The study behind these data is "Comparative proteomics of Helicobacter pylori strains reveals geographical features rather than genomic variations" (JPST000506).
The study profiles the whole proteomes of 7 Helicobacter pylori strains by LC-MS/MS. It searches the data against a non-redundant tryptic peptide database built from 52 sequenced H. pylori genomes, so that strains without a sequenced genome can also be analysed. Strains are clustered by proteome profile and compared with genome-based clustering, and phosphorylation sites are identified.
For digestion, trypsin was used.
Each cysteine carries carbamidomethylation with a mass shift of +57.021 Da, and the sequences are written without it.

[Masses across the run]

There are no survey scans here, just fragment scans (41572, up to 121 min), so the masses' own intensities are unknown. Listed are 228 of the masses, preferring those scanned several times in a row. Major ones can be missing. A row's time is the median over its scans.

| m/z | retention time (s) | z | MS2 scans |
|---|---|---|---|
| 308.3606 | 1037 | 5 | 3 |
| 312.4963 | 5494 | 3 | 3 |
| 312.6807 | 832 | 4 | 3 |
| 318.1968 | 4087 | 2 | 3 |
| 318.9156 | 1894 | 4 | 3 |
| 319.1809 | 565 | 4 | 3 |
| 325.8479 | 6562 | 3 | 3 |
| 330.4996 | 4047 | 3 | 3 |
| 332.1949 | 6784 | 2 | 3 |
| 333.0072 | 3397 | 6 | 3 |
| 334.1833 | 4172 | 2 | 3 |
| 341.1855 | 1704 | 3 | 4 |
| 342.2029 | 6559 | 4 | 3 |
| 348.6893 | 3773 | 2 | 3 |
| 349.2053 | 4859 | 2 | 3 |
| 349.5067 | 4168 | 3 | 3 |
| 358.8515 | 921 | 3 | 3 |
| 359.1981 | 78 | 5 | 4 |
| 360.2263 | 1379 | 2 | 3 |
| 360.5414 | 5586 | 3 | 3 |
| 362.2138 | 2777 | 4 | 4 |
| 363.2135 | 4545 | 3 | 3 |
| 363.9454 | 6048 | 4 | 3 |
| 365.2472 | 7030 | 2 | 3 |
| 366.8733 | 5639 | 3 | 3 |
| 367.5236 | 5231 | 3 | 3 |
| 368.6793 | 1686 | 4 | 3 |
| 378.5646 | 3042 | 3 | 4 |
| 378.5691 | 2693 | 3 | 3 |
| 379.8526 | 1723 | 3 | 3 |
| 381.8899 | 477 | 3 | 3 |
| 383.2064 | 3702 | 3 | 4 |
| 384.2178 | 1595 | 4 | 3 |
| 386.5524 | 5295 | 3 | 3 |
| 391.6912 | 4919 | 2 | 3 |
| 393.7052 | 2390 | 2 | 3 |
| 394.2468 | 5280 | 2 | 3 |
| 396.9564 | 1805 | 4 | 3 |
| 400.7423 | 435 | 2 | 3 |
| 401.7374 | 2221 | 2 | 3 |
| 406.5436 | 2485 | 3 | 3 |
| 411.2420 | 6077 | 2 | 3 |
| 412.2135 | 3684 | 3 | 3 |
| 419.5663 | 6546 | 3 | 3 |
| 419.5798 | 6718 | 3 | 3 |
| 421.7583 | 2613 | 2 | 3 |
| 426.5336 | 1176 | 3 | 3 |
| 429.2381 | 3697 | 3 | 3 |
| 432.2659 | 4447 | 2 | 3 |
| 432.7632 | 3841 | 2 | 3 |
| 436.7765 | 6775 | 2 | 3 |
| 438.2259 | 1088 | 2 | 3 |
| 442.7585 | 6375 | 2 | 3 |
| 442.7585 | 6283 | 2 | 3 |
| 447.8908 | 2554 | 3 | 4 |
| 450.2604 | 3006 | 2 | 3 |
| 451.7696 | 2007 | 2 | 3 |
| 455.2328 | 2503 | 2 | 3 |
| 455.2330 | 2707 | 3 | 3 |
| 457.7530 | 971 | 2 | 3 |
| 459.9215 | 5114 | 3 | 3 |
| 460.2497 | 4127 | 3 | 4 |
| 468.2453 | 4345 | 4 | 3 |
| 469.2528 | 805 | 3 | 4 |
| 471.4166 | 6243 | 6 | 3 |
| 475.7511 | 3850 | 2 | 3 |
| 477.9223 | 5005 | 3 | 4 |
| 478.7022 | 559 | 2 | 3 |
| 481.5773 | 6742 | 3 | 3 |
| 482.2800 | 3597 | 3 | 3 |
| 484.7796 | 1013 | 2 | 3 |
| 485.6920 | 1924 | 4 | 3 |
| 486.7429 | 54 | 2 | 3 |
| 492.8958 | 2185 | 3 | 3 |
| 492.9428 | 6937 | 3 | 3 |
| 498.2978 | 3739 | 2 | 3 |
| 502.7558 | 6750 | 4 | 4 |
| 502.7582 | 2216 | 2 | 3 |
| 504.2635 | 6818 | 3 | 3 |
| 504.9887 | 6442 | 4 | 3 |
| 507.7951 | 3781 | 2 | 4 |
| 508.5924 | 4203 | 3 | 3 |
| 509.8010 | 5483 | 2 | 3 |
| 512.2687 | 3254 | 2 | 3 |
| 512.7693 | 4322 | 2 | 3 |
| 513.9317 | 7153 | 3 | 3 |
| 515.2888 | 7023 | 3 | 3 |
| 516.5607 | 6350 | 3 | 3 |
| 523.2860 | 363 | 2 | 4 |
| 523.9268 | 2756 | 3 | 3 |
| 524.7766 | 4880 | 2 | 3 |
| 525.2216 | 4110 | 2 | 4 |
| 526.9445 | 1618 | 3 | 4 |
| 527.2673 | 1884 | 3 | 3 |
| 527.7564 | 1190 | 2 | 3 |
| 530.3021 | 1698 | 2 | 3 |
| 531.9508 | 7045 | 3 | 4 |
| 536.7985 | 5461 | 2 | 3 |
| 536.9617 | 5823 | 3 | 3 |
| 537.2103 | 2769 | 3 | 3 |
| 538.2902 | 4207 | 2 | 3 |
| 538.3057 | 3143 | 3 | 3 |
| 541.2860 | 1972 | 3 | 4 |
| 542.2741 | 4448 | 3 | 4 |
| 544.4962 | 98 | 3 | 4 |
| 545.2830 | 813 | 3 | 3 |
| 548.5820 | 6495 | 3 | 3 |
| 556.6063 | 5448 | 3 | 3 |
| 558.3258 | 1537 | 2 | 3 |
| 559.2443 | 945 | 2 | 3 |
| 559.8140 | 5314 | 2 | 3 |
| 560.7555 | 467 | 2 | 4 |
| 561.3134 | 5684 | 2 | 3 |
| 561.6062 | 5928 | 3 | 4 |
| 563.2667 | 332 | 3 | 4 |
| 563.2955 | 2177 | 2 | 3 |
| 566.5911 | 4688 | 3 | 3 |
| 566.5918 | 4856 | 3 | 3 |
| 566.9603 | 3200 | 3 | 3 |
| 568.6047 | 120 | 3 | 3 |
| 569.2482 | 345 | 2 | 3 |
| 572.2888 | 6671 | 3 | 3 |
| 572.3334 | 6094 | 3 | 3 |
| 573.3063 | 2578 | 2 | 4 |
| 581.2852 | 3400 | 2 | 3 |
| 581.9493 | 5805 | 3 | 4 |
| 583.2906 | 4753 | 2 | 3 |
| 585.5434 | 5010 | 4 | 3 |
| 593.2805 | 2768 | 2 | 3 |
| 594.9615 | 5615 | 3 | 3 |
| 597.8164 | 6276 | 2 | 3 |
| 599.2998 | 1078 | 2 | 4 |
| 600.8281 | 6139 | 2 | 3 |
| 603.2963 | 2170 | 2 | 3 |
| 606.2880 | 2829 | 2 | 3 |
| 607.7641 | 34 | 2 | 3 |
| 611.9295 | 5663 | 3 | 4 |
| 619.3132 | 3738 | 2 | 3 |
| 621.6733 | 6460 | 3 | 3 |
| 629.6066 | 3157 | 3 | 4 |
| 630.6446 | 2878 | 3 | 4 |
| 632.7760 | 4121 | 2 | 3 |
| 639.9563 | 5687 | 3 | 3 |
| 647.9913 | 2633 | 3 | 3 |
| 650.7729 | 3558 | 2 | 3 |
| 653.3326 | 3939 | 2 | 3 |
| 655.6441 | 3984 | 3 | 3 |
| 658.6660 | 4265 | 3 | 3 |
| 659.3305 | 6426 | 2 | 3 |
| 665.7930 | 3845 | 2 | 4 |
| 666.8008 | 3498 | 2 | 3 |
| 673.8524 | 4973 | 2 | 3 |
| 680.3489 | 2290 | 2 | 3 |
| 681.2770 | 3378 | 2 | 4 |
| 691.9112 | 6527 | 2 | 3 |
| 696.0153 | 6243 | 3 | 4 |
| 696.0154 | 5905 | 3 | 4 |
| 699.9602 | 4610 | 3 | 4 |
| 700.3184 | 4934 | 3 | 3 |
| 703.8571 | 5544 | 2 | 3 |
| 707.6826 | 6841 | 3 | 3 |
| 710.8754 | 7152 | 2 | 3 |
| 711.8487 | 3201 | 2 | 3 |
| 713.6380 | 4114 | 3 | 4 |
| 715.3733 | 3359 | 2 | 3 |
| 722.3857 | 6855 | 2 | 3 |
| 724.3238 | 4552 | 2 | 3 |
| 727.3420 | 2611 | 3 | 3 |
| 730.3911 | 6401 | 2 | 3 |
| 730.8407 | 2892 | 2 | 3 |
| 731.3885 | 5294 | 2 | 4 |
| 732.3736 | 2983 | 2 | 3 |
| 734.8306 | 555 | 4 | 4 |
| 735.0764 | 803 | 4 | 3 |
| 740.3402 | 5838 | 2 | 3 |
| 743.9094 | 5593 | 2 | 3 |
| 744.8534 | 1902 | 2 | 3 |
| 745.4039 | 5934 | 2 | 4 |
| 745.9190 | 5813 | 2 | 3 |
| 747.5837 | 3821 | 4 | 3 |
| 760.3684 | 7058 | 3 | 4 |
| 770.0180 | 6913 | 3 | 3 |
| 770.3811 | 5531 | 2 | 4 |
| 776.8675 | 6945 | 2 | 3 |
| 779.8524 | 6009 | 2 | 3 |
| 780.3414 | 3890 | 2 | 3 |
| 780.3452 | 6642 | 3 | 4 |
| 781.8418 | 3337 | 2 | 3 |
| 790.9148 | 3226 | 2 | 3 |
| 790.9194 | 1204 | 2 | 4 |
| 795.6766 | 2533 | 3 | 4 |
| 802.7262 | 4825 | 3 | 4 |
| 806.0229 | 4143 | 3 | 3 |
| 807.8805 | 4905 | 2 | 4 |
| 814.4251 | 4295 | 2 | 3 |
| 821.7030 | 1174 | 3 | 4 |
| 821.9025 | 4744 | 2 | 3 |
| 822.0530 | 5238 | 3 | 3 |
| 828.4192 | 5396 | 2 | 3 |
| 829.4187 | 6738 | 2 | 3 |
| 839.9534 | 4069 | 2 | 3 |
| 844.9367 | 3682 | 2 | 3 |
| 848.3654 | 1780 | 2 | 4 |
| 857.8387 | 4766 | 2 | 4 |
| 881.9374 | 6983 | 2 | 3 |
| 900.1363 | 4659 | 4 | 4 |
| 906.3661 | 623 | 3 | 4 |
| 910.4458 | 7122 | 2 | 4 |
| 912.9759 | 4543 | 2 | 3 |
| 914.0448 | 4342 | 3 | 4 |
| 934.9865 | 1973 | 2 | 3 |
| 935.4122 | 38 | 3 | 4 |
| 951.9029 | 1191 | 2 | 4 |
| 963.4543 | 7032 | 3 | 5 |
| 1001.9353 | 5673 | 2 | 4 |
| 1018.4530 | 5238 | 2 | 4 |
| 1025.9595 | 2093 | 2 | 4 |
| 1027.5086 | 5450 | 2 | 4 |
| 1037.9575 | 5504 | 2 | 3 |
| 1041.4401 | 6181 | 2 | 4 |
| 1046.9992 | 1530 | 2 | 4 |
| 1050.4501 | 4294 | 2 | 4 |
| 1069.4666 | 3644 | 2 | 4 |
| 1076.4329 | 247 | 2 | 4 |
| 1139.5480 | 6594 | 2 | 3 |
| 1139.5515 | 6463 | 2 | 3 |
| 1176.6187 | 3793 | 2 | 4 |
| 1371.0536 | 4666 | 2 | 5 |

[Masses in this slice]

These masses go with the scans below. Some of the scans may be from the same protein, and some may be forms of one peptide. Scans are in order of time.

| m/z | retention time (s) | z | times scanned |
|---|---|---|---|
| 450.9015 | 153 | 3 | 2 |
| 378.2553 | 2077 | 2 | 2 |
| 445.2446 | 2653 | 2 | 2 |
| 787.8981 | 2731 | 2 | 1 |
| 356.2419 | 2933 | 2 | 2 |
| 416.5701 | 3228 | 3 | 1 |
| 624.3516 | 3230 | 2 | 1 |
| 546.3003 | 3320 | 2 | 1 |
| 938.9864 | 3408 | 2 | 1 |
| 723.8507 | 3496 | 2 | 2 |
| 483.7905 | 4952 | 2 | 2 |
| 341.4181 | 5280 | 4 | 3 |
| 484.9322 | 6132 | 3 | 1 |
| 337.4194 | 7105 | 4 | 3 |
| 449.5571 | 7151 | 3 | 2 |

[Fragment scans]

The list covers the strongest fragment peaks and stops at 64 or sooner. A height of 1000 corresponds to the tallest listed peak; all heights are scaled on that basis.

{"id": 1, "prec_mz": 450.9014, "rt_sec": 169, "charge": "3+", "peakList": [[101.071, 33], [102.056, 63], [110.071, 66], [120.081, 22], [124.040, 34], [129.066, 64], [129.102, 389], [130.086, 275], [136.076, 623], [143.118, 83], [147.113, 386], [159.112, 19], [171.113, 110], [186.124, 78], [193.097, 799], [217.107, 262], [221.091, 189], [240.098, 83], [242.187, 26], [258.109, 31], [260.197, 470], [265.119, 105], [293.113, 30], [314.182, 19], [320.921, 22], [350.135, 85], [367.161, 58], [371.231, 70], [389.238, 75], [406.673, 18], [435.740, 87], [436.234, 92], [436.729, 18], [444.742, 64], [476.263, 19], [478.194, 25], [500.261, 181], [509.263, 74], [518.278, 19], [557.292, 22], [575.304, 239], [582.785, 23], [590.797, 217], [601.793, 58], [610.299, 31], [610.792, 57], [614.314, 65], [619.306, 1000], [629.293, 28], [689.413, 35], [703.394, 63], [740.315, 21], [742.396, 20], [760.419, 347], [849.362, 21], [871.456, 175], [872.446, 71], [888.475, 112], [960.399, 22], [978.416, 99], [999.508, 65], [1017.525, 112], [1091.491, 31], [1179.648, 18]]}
Interpreted peaks:
m/z 147.113: y1 +K
m/z 260.197: y2 +L
m/z 389.238: y3 +E
m/z 518.278: y4 +E
m/z 575.304: y5 +G
m/z 703.394: y6 +K
m/z 760.419: y7 +G
m/z 888.475: y8 +Q
m/z 444.742: y8^2+
m/z 1017.525: y9 +E
m/z 509.263: y9^2+
m/z 590.797: y10^2+ +Y
m/z 619.306: y11^2+ +G
m/z 171.113: b2 +IG
m/z 1091.491: b10
m/z 129.102: y1-H2O
m/z 130.086: y1-NH3
m/z 242.187: y2-H2O
m/z 371.231: y3-H2O
m/z 557.292: y5-H2O
m/z 871.456: y8-NH3
m/z 435.740: y8-H2O^2+
m/z 436.234: y8-NH3^2+
m/z 999.508: y9-H2O
m/z 500.261: y9-H2O^2+
m/z 610.299: y11-H2O^2+
m/z 610.792: y11-NH3^2+
m/z 143.118: a2
m/z 186.124: internal-GK
m/z 193.097: internal-GY-CO
m/z 221.091: internal-GY
m/z 240.098: internal-EQ-H2O
m/z 258.109: internal-EQ
m/z 265.119: internal-YE-CO
m/z 293.113: internal-YE
m/z 314.182: internal-QGK
m/z 350.135: internal-GYE
m/z 478.194: internal-GYEQ
m/z 101.071: Imm-Q
m/z 102.056: Imm-E
m/z 136.076: Imm-Y
Match: IGYEQGKGEELK
Posterior probability: 99%
From: NADH-quinone oxidoreductase (B0X64_04090, A0A3N5CQW8)

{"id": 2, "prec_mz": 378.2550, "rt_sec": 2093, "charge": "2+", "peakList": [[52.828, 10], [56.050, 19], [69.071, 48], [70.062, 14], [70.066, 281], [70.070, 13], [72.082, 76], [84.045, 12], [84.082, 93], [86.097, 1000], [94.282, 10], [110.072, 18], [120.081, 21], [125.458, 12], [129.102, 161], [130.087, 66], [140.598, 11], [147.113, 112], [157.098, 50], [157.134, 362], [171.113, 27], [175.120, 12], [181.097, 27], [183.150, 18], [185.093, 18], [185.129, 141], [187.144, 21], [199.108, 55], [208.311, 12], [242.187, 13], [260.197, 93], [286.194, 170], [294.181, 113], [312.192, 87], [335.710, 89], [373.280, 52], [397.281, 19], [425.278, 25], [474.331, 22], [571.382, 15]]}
Interpreted peaks:
m/z 147.113: y1 +K
m/z 260.197: y2 +L
m/z 373.280: y3 +I
m/z 474.331: y4 +T
m/z 571.382: y5 +P
m/z 286.194: y5^2+
m/z 185.129: b2 +IA
m/z 129.102: y1-H2O
m/z 130.087: y1-NH3
m/z 242.187: y2-H2O
m/z 157.134: a2
m/z 171.113: internal-PT-CO
m/z 181.097: internal-PT-H2O
m/z 199.108: internal-PT
m/z 294.181: internal-PTI-H2O
m/z 312.192: internal-PTI
m/z 425.278: internal-PTIL
m/z 70.066: Imm-P
m/z 84.082: Imm-K-NH3
m/z 86.097: Imm-L/I
Match: IAPTILK
Posterior probability: 98%
From: NADH-quinone oxidoreductase (B0X64_04090, A0A3N5CQW8)

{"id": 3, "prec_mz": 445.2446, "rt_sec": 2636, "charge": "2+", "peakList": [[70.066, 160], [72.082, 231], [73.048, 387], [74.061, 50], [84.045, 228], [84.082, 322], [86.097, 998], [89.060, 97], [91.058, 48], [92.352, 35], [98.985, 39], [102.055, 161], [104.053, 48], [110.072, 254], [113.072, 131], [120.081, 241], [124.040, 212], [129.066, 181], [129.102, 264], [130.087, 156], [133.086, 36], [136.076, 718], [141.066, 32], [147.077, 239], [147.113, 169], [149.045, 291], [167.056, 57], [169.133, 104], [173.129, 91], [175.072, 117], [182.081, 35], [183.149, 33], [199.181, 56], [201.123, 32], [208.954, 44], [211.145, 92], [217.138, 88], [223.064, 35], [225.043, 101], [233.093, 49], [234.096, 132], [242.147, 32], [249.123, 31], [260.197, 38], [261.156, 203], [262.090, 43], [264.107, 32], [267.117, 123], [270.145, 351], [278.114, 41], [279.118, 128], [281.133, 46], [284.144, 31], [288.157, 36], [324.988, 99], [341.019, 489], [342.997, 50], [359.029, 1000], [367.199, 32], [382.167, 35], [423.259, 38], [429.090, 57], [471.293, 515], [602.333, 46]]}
Interpreted peaks:
m/z 147.113: y1 +K
m/z 261.156: y2 +N
m/z 471.293: y4 +PL
m/z 602.333: y5 +M
m/z 175.072: b2 +SS
m/z 288.157: b3 +L
m/z 129.102: y1-H2O
m/z 130.087: y1-NH3
m/z 270.145: b3-H2O
m/z 147.077: a2
m/z 70.066: Imm-P
m/z 84.082: Imm-K-NH3
m/z 86.097: Imm-L/I
m/z 104.053: Imm-M
Match: SSLMPLNK
Posterior probability: 95%
From: Dual-specificity RNA methyltransferase RlmN (rlmN, Q9ZJI4)

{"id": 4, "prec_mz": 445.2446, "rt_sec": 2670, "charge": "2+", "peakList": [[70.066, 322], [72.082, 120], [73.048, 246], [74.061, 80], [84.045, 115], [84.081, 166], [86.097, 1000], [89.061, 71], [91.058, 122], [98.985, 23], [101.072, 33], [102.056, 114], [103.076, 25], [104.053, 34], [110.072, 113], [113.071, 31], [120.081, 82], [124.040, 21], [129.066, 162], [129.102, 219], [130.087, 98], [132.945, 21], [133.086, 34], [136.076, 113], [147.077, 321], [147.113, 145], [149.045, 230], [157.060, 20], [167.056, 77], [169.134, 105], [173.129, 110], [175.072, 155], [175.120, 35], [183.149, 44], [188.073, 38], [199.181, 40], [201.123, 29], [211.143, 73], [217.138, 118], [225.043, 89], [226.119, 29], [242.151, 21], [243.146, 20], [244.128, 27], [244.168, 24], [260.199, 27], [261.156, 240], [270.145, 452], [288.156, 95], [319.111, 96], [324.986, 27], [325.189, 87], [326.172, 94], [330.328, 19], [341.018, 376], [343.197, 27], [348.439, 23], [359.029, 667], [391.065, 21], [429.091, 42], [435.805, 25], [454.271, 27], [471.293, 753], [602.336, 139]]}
Same precursor as scan 3. Shared peaks include that scan's b2, b3, y1, y2, y4 and y5.
Interpreted peaks:
m/z 147.113: y1 +K
m/z 261.156: y2 +N
m/z 471.293: y4 +PL
m/z 602.336: y5 +M
m/z 175.072: b2 +SS
m/z 288.156: b3 +L
m/z 129.102: y1-H2O
m/z 130.087: y1-NH3
m/z 243.146: y2-H2O
m/z 244.128: y2-NH3
m/z 454.271: y4-NH3
m/z 157.060: b2-H2O
m/z 270.145: b3-H2O
m/z 147.077: a2
m/z 173.129: internal-SL-CO
m/z 183.149: internal-PL-CO
m/z 201.123: internal-SL
m/z 211.143: internal-PL
m/z 325.189: internal-PLN
m/z 70.066: Imm-P
m/z 84.081: Imm-K-NH3
m/z 86.097: Imm-L/I
m/z 104.053: Imm-M
Match: SSLMPLNK
Posterior probability: 98%
From: Dual-specificity RNA methyltransferase RlmN (rlmN, Q9ZJI4)

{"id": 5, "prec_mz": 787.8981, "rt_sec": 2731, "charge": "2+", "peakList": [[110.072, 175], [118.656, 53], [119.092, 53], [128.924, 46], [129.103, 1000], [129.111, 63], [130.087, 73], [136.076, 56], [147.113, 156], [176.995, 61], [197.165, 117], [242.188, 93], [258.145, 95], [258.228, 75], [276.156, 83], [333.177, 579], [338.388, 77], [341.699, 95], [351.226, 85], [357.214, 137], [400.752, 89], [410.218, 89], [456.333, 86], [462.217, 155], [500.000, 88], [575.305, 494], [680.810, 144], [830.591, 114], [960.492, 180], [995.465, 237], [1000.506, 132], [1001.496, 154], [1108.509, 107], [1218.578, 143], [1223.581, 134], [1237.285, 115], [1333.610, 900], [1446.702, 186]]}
Interpreted peaks:
m/z 147.113: y1 +K
m/z 276.156: y2 +E
m/z 333.177: y3 +G
m/z 462.217: y4 +E
m/z 575.305: y5 +L
m/z 960.492: y9
m/z 1218.578: y11 +EE
m/z 1333.610: y12 +D
m/z 1446.702: y13 +I
m/z 242.188: b2 +KI
m/z 357.214: b3 +D
m/z 1000.506: b9
m/z 129.103: y1-H2O
m/z 130.087: y1-NH3
m/z 258.145: y2-H2O
Match: KIDEETNAVLEGEK
Posterior probability: 99%
From: Dual-specificity RNA methyltransferase RlmN (rlmN, Q9ZJI4)

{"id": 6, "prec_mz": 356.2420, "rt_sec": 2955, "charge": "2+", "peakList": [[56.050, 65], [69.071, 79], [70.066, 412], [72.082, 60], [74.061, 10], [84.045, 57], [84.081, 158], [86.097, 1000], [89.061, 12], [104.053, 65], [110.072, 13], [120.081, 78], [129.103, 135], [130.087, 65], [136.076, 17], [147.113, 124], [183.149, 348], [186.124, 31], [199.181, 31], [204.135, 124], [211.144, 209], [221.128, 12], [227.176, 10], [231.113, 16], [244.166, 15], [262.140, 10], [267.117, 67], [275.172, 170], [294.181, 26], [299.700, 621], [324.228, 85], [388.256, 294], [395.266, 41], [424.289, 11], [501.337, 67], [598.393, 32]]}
Interpreted peaks:
m/z 147.113: y1 +K
m/z 204.135: y2 +G
m/z 275.172: y3 +A
m/z 388.256: y4 +L
m/z 501.337: y5 +I
m/z 598.393: y6 +P
m/z 299.700: y6^2+
m/z 211.144: b2 +IP
m/z 324.228: b3 +I
m/z 129.103: y1-H2O
m/z 130.087: y1-NH3
m/z 186.124: y2-H2O
m/z 183.149: a2
m/z 199.181: internal-IL-CO
m/z 227.176: internal-IL
m/z 395.266: internal-PILA
m/z 70.066: Imm-P
m/z 84.081: Imm-K-NH3
m/z 86.097: Imm-L/I
Match: IPILAGK
Posterior probability: 99%
From: Dual-specificity RNA methyltransferase RlmN (rlmN, Q9ZJI4)

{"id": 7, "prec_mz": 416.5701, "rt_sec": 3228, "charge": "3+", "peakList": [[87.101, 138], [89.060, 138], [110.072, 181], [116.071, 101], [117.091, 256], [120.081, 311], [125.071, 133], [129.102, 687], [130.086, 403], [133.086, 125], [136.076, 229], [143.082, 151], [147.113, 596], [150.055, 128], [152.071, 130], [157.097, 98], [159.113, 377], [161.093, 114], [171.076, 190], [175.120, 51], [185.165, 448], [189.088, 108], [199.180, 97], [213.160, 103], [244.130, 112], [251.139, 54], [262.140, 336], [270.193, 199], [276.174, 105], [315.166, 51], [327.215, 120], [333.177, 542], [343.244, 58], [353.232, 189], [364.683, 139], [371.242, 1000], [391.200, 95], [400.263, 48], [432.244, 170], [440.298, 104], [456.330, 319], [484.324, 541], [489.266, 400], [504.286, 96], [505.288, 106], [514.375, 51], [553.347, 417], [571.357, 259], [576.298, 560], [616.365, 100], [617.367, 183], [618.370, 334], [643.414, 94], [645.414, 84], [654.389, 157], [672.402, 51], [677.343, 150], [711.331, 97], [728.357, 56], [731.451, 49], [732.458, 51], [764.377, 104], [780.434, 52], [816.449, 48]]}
Interpreted peaks:
m/z 147.113: y1 +K
m/z 262.140: y2 +D
m/z 333.177: y3 +A
m/z 432.244: y4 +V
m/z 489.266: y5 +G
m/z 576.298: y6 +S
m/z 677.343: y7 +T
m/z 764.377: y8 +S
m/z 270.193: b2 +RI
m/z 371.242: b3 +T
m/z 484.324: b4 +I
m/z 571.357: b5 +S
m/z 672.402: b6 +T
m/z 816.449: b8 +SG
m/z 129.102: y1-H2O
m/z 130.086: y1-NH3
m/z 244.130: y2-H2O
m/z 315.166: y3-H2O
m/z 353.232: b3-H2O
m/z 553.347: b5-H2O
m/z 654.389: b6-H2O
m/z 343.244: a3
m/z 456.330: a4
m/z 157.097: internal-GV
m/z 161.093: internal-ST-CO
m/z 171.076: internal-ST-H2O
m/z 189.088: internal-ST
Match: RITISTSGVADK
Posterior probability: 99%
From: Dual-specificity RNA methyltransferase RlmN (rlmN, Q9ZJI4)

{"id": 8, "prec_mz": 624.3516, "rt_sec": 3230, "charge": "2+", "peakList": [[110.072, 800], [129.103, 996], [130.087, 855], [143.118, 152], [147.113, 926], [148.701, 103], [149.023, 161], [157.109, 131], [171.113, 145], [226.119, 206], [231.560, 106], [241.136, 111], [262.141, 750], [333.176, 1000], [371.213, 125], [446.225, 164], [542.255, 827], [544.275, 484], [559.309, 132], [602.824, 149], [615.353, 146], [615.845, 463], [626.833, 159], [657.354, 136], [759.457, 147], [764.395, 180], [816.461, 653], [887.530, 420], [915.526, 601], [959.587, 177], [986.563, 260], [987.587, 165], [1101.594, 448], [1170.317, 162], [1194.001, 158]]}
Same neutral mass as scan 7, in a different charge state and at about the same time. The peaks in common include that scan's b8, y1, y2 and y3.
Interpreted peaks:
m/z 147.113: y1 +K
m/z 262.141: y2 +D
m/z 333.176: y3 +A
m/z 816.461: b8
m/z 915.526: b9 +V
m/z 986.563: b10 +A
m/z 1101.594: b11 +D
m/z 129.103: y1-H2O
m/z 130.087: y1-NH3
m/z 371.213: b7-H2O^2+
m/z 887.530: a9
m/z 615.353: p-H2O^2+
m/z 615.845: p-NH3^2+
m/z 143.118: internal-VA-CO
m/z 171.113: internal-VA
Match: RITISTSGVADK
Posterior probability: 90%
From: Dual-specificity RNA methyltransferase RlmN (rlmN, Q9ZJI4)

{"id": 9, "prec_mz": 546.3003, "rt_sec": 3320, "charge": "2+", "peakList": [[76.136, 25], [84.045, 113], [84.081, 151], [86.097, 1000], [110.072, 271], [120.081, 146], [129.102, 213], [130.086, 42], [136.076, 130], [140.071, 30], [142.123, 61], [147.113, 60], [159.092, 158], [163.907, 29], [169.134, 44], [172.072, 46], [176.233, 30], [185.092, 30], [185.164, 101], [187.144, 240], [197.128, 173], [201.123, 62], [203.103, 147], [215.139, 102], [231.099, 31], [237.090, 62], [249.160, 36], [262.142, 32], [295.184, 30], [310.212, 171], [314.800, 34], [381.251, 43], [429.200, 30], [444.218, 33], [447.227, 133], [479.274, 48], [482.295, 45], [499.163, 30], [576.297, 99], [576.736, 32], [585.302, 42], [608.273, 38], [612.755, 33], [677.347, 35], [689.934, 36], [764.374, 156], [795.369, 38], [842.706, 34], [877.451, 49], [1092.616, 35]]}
Against scan 7, this peptide measures about 156.10 Da lighter. Shared peaks include that scan's y1, y2, y6, y7 and y8. Shifted by that mass: that scan's b3 to 215.139 (b2 here).
Interpreted peaks:
m/z 147.113: y1 +K
m/z 262.142: y2 +D
m/z 576.297: y6
m/z 677.347: y7 +T
m/z 764.374: y8 +S
m/z 877.451: y9 +I
m/z 215.139: b2 +IT
m/z 129.102: y1-H2O
m/z 130.086: y1-NH3
m/z 197.128: b2-H2O
m/z 310.212: b3-H2O
m/z 187.144: a2
m/z 201.123: internal-IS
m/z 84.081: Imm-K-NH3
m/z 86.097: Imm-L/I
Match: ITISTSGVADK
Posterior probability: 99%
From: Dual-specificity RNA methyltransferase RlmN (rlmN, Q9ZJI4)

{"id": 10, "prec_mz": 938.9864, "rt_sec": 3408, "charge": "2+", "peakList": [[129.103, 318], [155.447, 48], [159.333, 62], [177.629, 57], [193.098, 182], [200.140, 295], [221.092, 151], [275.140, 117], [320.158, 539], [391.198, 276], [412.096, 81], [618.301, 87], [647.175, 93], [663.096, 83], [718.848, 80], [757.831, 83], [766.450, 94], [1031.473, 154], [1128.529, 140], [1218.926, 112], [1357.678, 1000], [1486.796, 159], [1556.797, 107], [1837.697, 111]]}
Interpreted peaks:
m/z 1357.678: y13
m/z 1556.797: y15 +AK
m/z 221.092: b2 +GY
m/z 320.158: b3 +V
m/z 391.198: b4 +A
m/z 129.103: y1-H2O
m/z 718.848: b15-NH3^2+
m/z 193.098: a2
m/z 200.140: internal-AK
Match: GYVAKPGGEHDAGLTYIK isolated at M+1
Posterior probability: 60%
Not ruled out: other - 40%
From: Formamidase (amiF, O25836), if the peptide is right

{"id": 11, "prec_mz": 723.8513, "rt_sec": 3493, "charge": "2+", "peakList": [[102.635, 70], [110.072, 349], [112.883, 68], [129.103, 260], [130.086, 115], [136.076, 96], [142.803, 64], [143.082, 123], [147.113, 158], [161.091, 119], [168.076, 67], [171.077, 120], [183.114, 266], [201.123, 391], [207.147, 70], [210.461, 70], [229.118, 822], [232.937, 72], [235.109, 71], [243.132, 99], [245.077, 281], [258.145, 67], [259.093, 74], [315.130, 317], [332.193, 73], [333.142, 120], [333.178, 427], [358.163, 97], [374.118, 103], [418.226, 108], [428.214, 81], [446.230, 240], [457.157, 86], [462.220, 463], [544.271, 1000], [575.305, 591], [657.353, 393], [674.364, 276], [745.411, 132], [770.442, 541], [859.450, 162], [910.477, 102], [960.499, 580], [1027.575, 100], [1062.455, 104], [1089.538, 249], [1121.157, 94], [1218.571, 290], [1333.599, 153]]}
Against scan 5, this peptide measures about 128.09 Da lighter. Recurring here: scan 5's y1, y3, y4, y5, y9, y11 and y12. Shifted by that mass: that scan's b3 to 229.118 (b2 here).
Interpreted peaks:
m/z 147.113: y1 +K
m/z 333.178: y3 +GE
m/z 462.220: y4 +E
m/z 575.305: y5 +L
m/z 674.364: y6 +V
m/z 745.411: y7 +A
m/z 859.450: y8 +N
m/z 960.499: y9 +T
m/z 1089.538: y10 +E
m/z 1218.571: y11 +E
m/z 1333.599: y12 +D
m/z 229.118: b2 +ID
m/z 358.163: b3 +E
m/z 129.103: y1-H2O
m/z 130.086: y1-NH3
m/z 258.145: y2-H2O
m/z 657.353: y6-NH3
m/z 201.123: a2
m/z 243.132: internal-LE
m/z 245.077: internal-DE
m/z 259.093: internal-EE
m/z 374.118: internal-DEE
Match: IDEETNAVLEGEK
Posterior probability: 99%
From: Dual-specificity RNA methyltransferase RlmN (rlmN, Q9ZJI4)

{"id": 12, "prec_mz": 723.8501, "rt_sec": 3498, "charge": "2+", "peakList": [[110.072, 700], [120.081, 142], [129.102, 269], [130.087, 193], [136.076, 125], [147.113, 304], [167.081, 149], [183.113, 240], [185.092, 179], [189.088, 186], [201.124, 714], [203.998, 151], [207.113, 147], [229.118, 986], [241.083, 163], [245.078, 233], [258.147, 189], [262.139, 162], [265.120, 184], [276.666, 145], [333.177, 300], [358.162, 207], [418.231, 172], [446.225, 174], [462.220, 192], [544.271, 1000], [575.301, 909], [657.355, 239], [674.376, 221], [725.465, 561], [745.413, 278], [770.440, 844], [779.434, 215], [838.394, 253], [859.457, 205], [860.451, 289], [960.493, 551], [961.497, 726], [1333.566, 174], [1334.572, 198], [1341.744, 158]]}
Same precursor as scan 11 and at about the same time. The peaks in common include that scan's y1, y3, y4, y5, y6, y7, y8 and y9.
Interpreted peaks:
m/z 147.113: y1 +K
m/z 333.177: y3 +GE
m/z 462.220: y4 +E
m/z 575.301: y5 +L
m/z 674.376: y6 +V
m/z 745.413: y7 +A
m/z 859.457: y8 +N
m/z 960.493: y9 +T
m/z 229.118: b2 +ID
m/z 358.162: b3 +E
m/z 129.102: y1-H2O
m/z 130.087: y1-NH3
m/z 258.147: y2-H2O
m/z 657.355: y6-NH3
m/z 201.124: a2
m/z 245.078: internal-DE
Match: IDEETNAVLEGEK
Posterior probability: 99%
From: Dual-specificity RNA methyltransferase RlmN (rlmN, Q9ZJI4)

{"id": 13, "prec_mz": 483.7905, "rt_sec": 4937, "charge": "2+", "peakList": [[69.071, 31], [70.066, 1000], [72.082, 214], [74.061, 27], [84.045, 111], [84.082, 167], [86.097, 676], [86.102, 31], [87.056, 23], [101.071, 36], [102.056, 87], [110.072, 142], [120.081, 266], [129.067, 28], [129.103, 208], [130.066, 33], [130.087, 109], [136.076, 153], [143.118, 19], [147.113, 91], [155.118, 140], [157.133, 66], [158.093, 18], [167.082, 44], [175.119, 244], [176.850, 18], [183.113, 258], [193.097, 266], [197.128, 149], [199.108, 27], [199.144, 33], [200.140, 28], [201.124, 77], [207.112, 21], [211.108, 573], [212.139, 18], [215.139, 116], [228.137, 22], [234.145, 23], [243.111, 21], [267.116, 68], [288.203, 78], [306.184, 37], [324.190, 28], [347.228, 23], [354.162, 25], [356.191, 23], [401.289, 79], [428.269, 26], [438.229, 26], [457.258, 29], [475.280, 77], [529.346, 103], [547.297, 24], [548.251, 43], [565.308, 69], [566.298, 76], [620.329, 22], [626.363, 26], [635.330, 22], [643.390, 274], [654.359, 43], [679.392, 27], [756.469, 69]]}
Interpreted peaks: no assignments
Match: no reliable match

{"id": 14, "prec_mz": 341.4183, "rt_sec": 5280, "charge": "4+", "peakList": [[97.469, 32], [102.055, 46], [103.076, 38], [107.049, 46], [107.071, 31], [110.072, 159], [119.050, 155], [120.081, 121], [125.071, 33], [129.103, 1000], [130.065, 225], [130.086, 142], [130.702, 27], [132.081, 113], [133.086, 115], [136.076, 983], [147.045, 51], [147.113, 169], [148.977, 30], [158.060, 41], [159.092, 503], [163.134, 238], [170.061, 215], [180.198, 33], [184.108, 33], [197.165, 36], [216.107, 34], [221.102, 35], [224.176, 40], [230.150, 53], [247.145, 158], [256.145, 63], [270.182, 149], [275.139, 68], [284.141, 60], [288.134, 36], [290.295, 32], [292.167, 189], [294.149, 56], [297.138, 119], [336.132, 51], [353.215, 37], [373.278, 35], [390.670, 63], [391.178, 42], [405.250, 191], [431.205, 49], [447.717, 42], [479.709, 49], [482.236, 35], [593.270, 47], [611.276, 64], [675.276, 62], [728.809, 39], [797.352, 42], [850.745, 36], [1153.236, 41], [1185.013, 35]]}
Interpreted peaks:
m/z 147.113: y1 +K
m/z 294.149: y2 +M[Oxidation]
m/z 431.205: y3 +H
m/z 216.107: y3^2+
m/z 675.276: y5 +ED
m/z 479.709: y7^2+ +PW
m/z 292.167: b2 +YK
m/z 405.250: b3 +L
m/z 129.103: y1-H2O
m/z 130.086: y1-NH3
m/z 230.150: y2-CH4SO
m/z 184.108: y3-CH4SO^2+
m/z 482.236: y4-CH4SO
m/z 611.276: y5-CH4SO
m/z 275.139: b2-NH3
m/z 102.055: Imm-E
m/z 110.072: Imm-H
m/z 136.076: Imm-Y
m/z 159.092: Imm-W
Match: YKLPWEDHM[Oxidation]K
Posterior probability: 99%
From: Formamidase (amiF, O25836)

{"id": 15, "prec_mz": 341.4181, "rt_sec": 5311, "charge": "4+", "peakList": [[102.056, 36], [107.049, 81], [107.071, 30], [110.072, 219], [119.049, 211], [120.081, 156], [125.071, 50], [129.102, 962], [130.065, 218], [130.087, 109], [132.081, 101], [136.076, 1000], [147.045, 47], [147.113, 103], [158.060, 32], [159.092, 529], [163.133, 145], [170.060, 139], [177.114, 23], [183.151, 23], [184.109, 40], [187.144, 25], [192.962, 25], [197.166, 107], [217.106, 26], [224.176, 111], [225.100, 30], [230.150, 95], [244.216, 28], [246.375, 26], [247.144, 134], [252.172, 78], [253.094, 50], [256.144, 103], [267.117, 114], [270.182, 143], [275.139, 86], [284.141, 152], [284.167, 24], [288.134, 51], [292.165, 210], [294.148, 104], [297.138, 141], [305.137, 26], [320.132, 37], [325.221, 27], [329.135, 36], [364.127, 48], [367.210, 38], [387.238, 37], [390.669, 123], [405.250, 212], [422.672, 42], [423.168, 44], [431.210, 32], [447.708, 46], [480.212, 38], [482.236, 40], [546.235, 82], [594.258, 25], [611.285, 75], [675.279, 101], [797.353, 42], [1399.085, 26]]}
Same precursor as scan 14. Shared peaks include that scan's b2, b3, y1, y2, y3 and y5.
Interpreted peaks:
m/z 147.113: y1 +K
m/z 294.148: y2 +M[Oxidation]
m/z 431.210: y3 +H
m/z 546.235: y4 +D
m/z 675.279: y5 +E
m/z 292.165: b2 +YK
m/z 405.250: b3 +L
m/z 129.102: y1-H2O
m/z 130.087: y1-NH3
m/z 230.150: y2-CH4SO
m/z 367.210: y3-CH4SO
m/z 482.236: y4-CH4SO
m/z 329.135: y5-H2O^2+
m/z 422.672: y6-NH3^2+
m/z 275.139: b2-NH3
m/z 387.238: b3-H2O
m/z 102.056: Imm-E
m/z 110.072: Imm-H
m/z 136.076: Imm-Y
m/z 159.092: Imm-W
Match: YKLPWEDHM[Oxidation]K
Posterior probability: 99%
From: Formamidase (amiF, O25836)

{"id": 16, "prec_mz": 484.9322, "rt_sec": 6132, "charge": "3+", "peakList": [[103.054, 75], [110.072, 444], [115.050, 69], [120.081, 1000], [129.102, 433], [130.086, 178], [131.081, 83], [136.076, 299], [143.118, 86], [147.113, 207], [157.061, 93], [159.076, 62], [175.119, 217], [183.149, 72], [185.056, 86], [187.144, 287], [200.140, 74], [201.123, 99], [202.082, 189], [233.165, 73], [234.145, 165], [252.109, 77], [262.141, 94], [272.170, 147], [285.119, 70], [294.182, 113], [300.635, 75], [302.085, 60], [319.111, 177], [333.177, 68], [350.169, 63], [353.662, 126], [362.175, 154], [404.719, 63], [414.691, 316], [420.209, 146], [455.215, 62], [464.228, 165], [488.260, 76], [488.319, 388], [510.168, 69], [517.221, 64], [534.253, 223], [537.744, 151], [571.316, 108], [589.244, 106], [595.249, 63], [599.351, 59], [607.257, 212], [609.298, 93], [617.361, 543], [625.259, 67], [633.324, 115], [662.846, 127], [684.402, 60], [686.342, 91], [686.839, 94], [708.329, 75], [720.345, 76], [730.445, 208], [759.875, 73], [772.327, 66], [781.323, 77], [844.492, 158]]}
Interpreted peaks:
m/z 175.119: y1 +R
m/z 488.319: y4 +SII
m/z 617.361: y5 +E
m/z 730.445: y6 +I
m/z 844.492: y7 +N
m/z 662.846: y11^2+
m/z 609.298: b5
m/z 362.175: b6^2+ +N
m/z 599.351: y5-H2O
m/z 455.215: b4-NH3
m/z 353.662: b6-NH3^2+
m/z 110.072: Imm-H
Match: KDIDHNIESIIR
Posterior probability: 99%
From: Formamidase (amiF, O25836)
Further peaks fit a co-eluting peptide: RAIETIFSM[Oxidation]TDR (3+, m/z 485.91): b5 571.316, y5 625.259, b6 684.402, y6 772.327

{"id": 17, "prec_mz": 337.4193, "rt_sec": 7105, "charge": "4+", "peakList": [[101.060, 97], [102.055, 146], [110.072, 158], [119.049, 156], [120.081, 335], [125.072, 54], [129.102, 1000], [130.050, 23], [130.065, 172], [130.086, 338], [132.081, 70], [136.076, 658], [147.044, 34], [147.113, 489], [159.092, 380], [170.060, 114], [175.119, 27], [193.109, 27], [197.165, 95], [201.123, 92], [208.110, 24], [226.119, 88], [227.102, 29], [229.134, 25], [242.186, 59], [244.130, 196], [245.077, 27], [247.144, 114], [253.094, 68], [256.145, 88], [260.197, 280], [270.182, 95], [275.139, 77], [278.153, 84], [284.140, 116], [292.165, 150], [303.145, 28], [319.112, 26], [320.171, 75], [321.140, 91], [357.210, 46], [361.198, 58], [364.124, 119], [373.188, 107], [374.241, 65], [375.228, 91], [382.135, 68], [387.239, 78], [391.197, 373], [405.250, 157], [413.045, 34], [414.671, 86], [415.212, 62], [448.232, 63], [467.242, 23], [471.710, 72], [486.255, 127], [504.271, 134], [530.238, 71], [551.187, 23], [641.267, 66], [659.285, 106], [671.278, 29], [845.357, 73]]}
Against scan 15, this peptide measures about 16.00 Da lighter. Recurring here: scan 15's b2, b3 and y1. Shifted by that mass: that scan's y2 to 278.153, y3 to 415.212, y4 to 530.238, y5 to 659.285.
Interpreted peaks:
m/z 147.113: y1 +K
m/z 278.153: y2 +M
m/z 415.212: y3 +H
m/z 208.110: y3^2+
m/z 530.238: y4 +D
m/z 659.285: y5 +E
m/z 845.357: y6 +W
m/z 471.710: y7^2+ +P
m/z 292.165: b2 +YK
m/z 405.250: b3 +L
m/z 129.102: y1-H2O
m/z 130.086: y1-NH3
m/z 641.267: y5-H2O
m/z 321.140: y5-H2O^2+
m/z 414.671: y6-NH3^2+
m/z 275.139: b2-NH3
m/z 387.239: b3-H2O
m/z 364.124: internal-EDH-H2O
m/z 382.135: internal-EDH
m/z 102.055: Imm-E
m/z 110.072: Imm-H
m/z 136.076: Imm-Y
m/z 159.092: Imm-W
Match: YKLPWEDHMK
Posterior probability: 99%
From: Formamidase (amiF, O25836)

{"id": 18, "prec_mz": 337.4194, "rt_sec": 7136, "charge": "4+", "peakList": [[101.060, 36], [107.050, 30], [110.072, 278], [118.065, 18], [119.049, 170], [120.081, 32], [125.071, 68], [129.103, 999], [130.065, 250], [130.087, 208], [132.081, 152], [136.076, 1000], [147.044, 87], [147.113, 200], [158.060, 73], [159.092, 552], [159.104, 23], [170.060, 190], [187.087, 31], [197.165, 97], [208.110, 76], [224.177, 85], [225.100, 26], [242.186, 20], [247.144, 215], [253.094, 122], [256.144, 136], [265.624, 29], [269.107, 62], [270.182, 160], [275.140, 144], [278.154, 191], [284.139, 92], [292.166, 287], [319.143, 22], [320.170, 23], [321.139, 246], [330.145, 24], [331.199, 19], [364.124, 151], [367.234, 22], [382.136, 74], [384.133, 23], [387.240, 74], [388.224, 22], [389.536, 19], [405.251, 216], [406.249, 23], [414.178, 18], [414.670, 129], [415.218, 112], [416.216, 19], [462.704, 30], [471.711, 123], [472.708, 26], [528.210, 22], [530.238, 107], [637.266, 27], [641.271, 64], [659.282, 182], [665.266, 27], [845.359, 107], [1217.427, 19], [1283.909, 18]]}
The same precursor as scan 17. Recurring here: that scan's b3, y1, y2, y3^2+, y4, y5, y6 and y7^2+.
Interpreted peaks:
m/z 147.113: y1 +K
m/z 278.154: y2 +M
m/z 208.110: y3^2+ +H
m/z 530.238: y4 +D
m/z 265.624: y4^2+
m/z 659.282: y5 +E
m/z 330.145: y5^2+
m/z 845.359: y6 +W
m/z 471.711: y7^2+ +P
m/z 292.166: b2 +YK
m/z 405.251: b3 +L
m/z 129.103: y1-H2O
m/z 130.087: y1-NH3
m/z 641.271: y5-H2O
m/z 321.139: y5-H2O^2+
m/z 414.178: y6-H2O^2+
m/z 414.670: y6-NH3^2+
m/z 462.704: y7-H2O^2+
m/z 275.140: b2-NH3
m/z 387.240: b3-H2O
m/z 388.224: b3-NH3
m/z 225.100: internal-DH-CO
m/z 242.186: internal-KL
m/z 253.094: internal-DH
m/z 256.144: internal-PW-CO
m/z 269.107: internal-HM
m/z 284.139: internal-PW
m/z 364.124: internal-EDH-H2O
m/z 382.136: internal-EDH
m/z 384.133: internal-DHM
m/z 528.210: internal-PWED
m/z 665.266: internal-PWEDH
m/z 110.072: Imm-H
m/z 136.076: Imm-Y
m/z 159.092: Imm-W
Match: YKLPWEDHMK
Posterior probability: 99%
From: Formamidase (amiF, O25836)

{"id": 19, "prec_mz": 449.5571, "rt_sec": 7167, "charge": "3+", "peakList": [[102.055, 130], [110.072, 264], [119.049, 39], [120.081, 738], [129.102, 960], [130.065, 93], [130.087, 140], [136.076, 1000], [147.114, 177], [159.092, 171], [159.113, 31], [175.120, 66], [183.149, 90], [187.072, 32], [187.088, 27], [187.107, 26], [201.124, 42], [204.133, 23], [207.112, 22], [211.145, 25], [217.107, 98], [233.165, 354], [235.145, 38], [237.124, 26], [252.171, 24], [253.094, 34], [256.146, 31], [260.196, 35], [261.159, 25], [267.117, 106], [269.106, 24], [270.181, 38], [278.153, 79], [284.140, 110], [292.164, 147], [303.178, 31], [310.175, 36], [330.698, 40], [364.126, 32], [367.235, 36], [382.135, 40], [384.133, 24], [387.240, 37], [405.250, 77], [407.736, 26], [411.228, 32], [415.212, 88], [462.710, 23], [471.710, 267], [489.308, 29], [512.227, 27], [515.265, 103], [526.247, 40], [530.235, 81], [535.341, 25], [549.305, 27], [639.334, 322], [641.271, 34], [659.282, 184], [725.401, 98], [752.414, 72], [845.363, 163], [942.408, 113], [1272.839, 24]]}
The same neutral mass as scan 18, in a different charge state. The peaks in common include that scan's b2, b3, y1, y2, y4, y5, y6 and y7^2+.
Interpreted peaks:
m/z 147.114: y1 +K
m/z 278.153: y2 +M
m/z 415.212: y3 +H
m/z 530.235: y4 +D
m/z 659.282: y5 +E
m/z 845.363: y6 +W
m/z 942.408: y7 +P
m/z 471.710: y7^2+
m/z 292.164: b2 +YK
m/z 405.250: b3 +L
m/z 129.102: y1-H2O
m/z 130.087: y1-NH3
m/z 512.227: y4-H2O
m/z 641.271: y5-H2O
m/z 462.710: y7-H2O^2+
m/z 387.240: b3-H2O
m/z 526.247: b8-H2O^2+
m/z 183.149: internal-LP-CO
m/z 211.145: internal-LP
m/z 253.094: internal-DH
m/z 256.146: internal-PW-CO
m/z 269.106: internal-HM
m/z 284.140: internal-PW
m/z 364.126: internal-EDH-H2O
m/z 382.135: internal-EDH
m/z 384.133: internal-DHM
m/z 102.055: Imm-E
m/z 110.072: Imm-H
m/z 136.076: Imm-Y
m/z 159.092: Imm-W
Match: YKLPWEDHMK
Posterior probability: 99%
From: Formamidase (amiF, O25836)

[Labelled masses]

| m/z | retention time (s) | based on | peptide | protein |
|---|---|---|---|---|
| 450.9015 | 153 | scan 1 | IGYEQGKGEELK | NADH-quinone oxidoreductase (A0A3N5CQW8) |
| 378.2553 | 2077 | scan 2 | IAPTILK | NADH-quinone oxidoreductase (A0A3N5CQW8) |
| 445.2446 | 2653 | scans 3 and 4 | SSLMPLNK | rlmN |
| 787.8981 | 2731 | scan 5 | KIDEETNAVLEGEK | rlmN |
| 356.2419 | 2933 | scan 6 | IPILAGK | rlmN |
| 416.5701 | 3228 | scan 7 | RITISTSGVADK | rlmN |
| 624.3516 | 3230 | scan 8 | RITISTSGVADK | rlmN |
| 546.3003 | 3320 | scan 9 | ITISTSGVADK | rlmN |
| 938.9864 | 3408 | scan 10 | GYVAKPGGEHDAGLTYIK isolated at M+1 (uncertain) | amiF, if the peptide is right |
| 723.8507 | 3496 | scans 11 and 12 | IDEETNAVLEGEK | rlmN |
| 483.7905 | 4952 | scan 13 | no label | - |
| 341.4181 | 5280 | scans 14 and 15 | YKLPWEDHM[Oxidation]K | amiF |
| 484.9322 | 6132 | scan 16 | KDIDHNIESIIR | amiF |
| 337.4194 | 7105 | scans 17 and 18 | YKLPWEDHMK | amiF |
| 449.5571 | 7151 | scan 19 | YKLPWEDHMK | amiF |

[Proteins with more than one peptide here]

- Scans 1 and 2: 2 peptides of NADH-quinone oxidoreductase (B0X64_04090, A0A3N5CQW8). These scans cover residues 226-237 and 257-263 of its 266 residues.
- Scans 3, 4, 5, 6, 7, 8, 9, 11 and 12: 6 peptides of Dual-specificity RNA methyltransferase RlmN (rlmN, Q9ZJI4). These scans cover residues 99-112, 199-217 and 236-243 of its 357 residues.
- Scans 14, 15, 16, 17, 18 and 19: 2 peptides of Formamidase (amiF, O25836). These scans cover residues 30-41 and 307-316 of its 334 residues. Scan 10 may belong here too.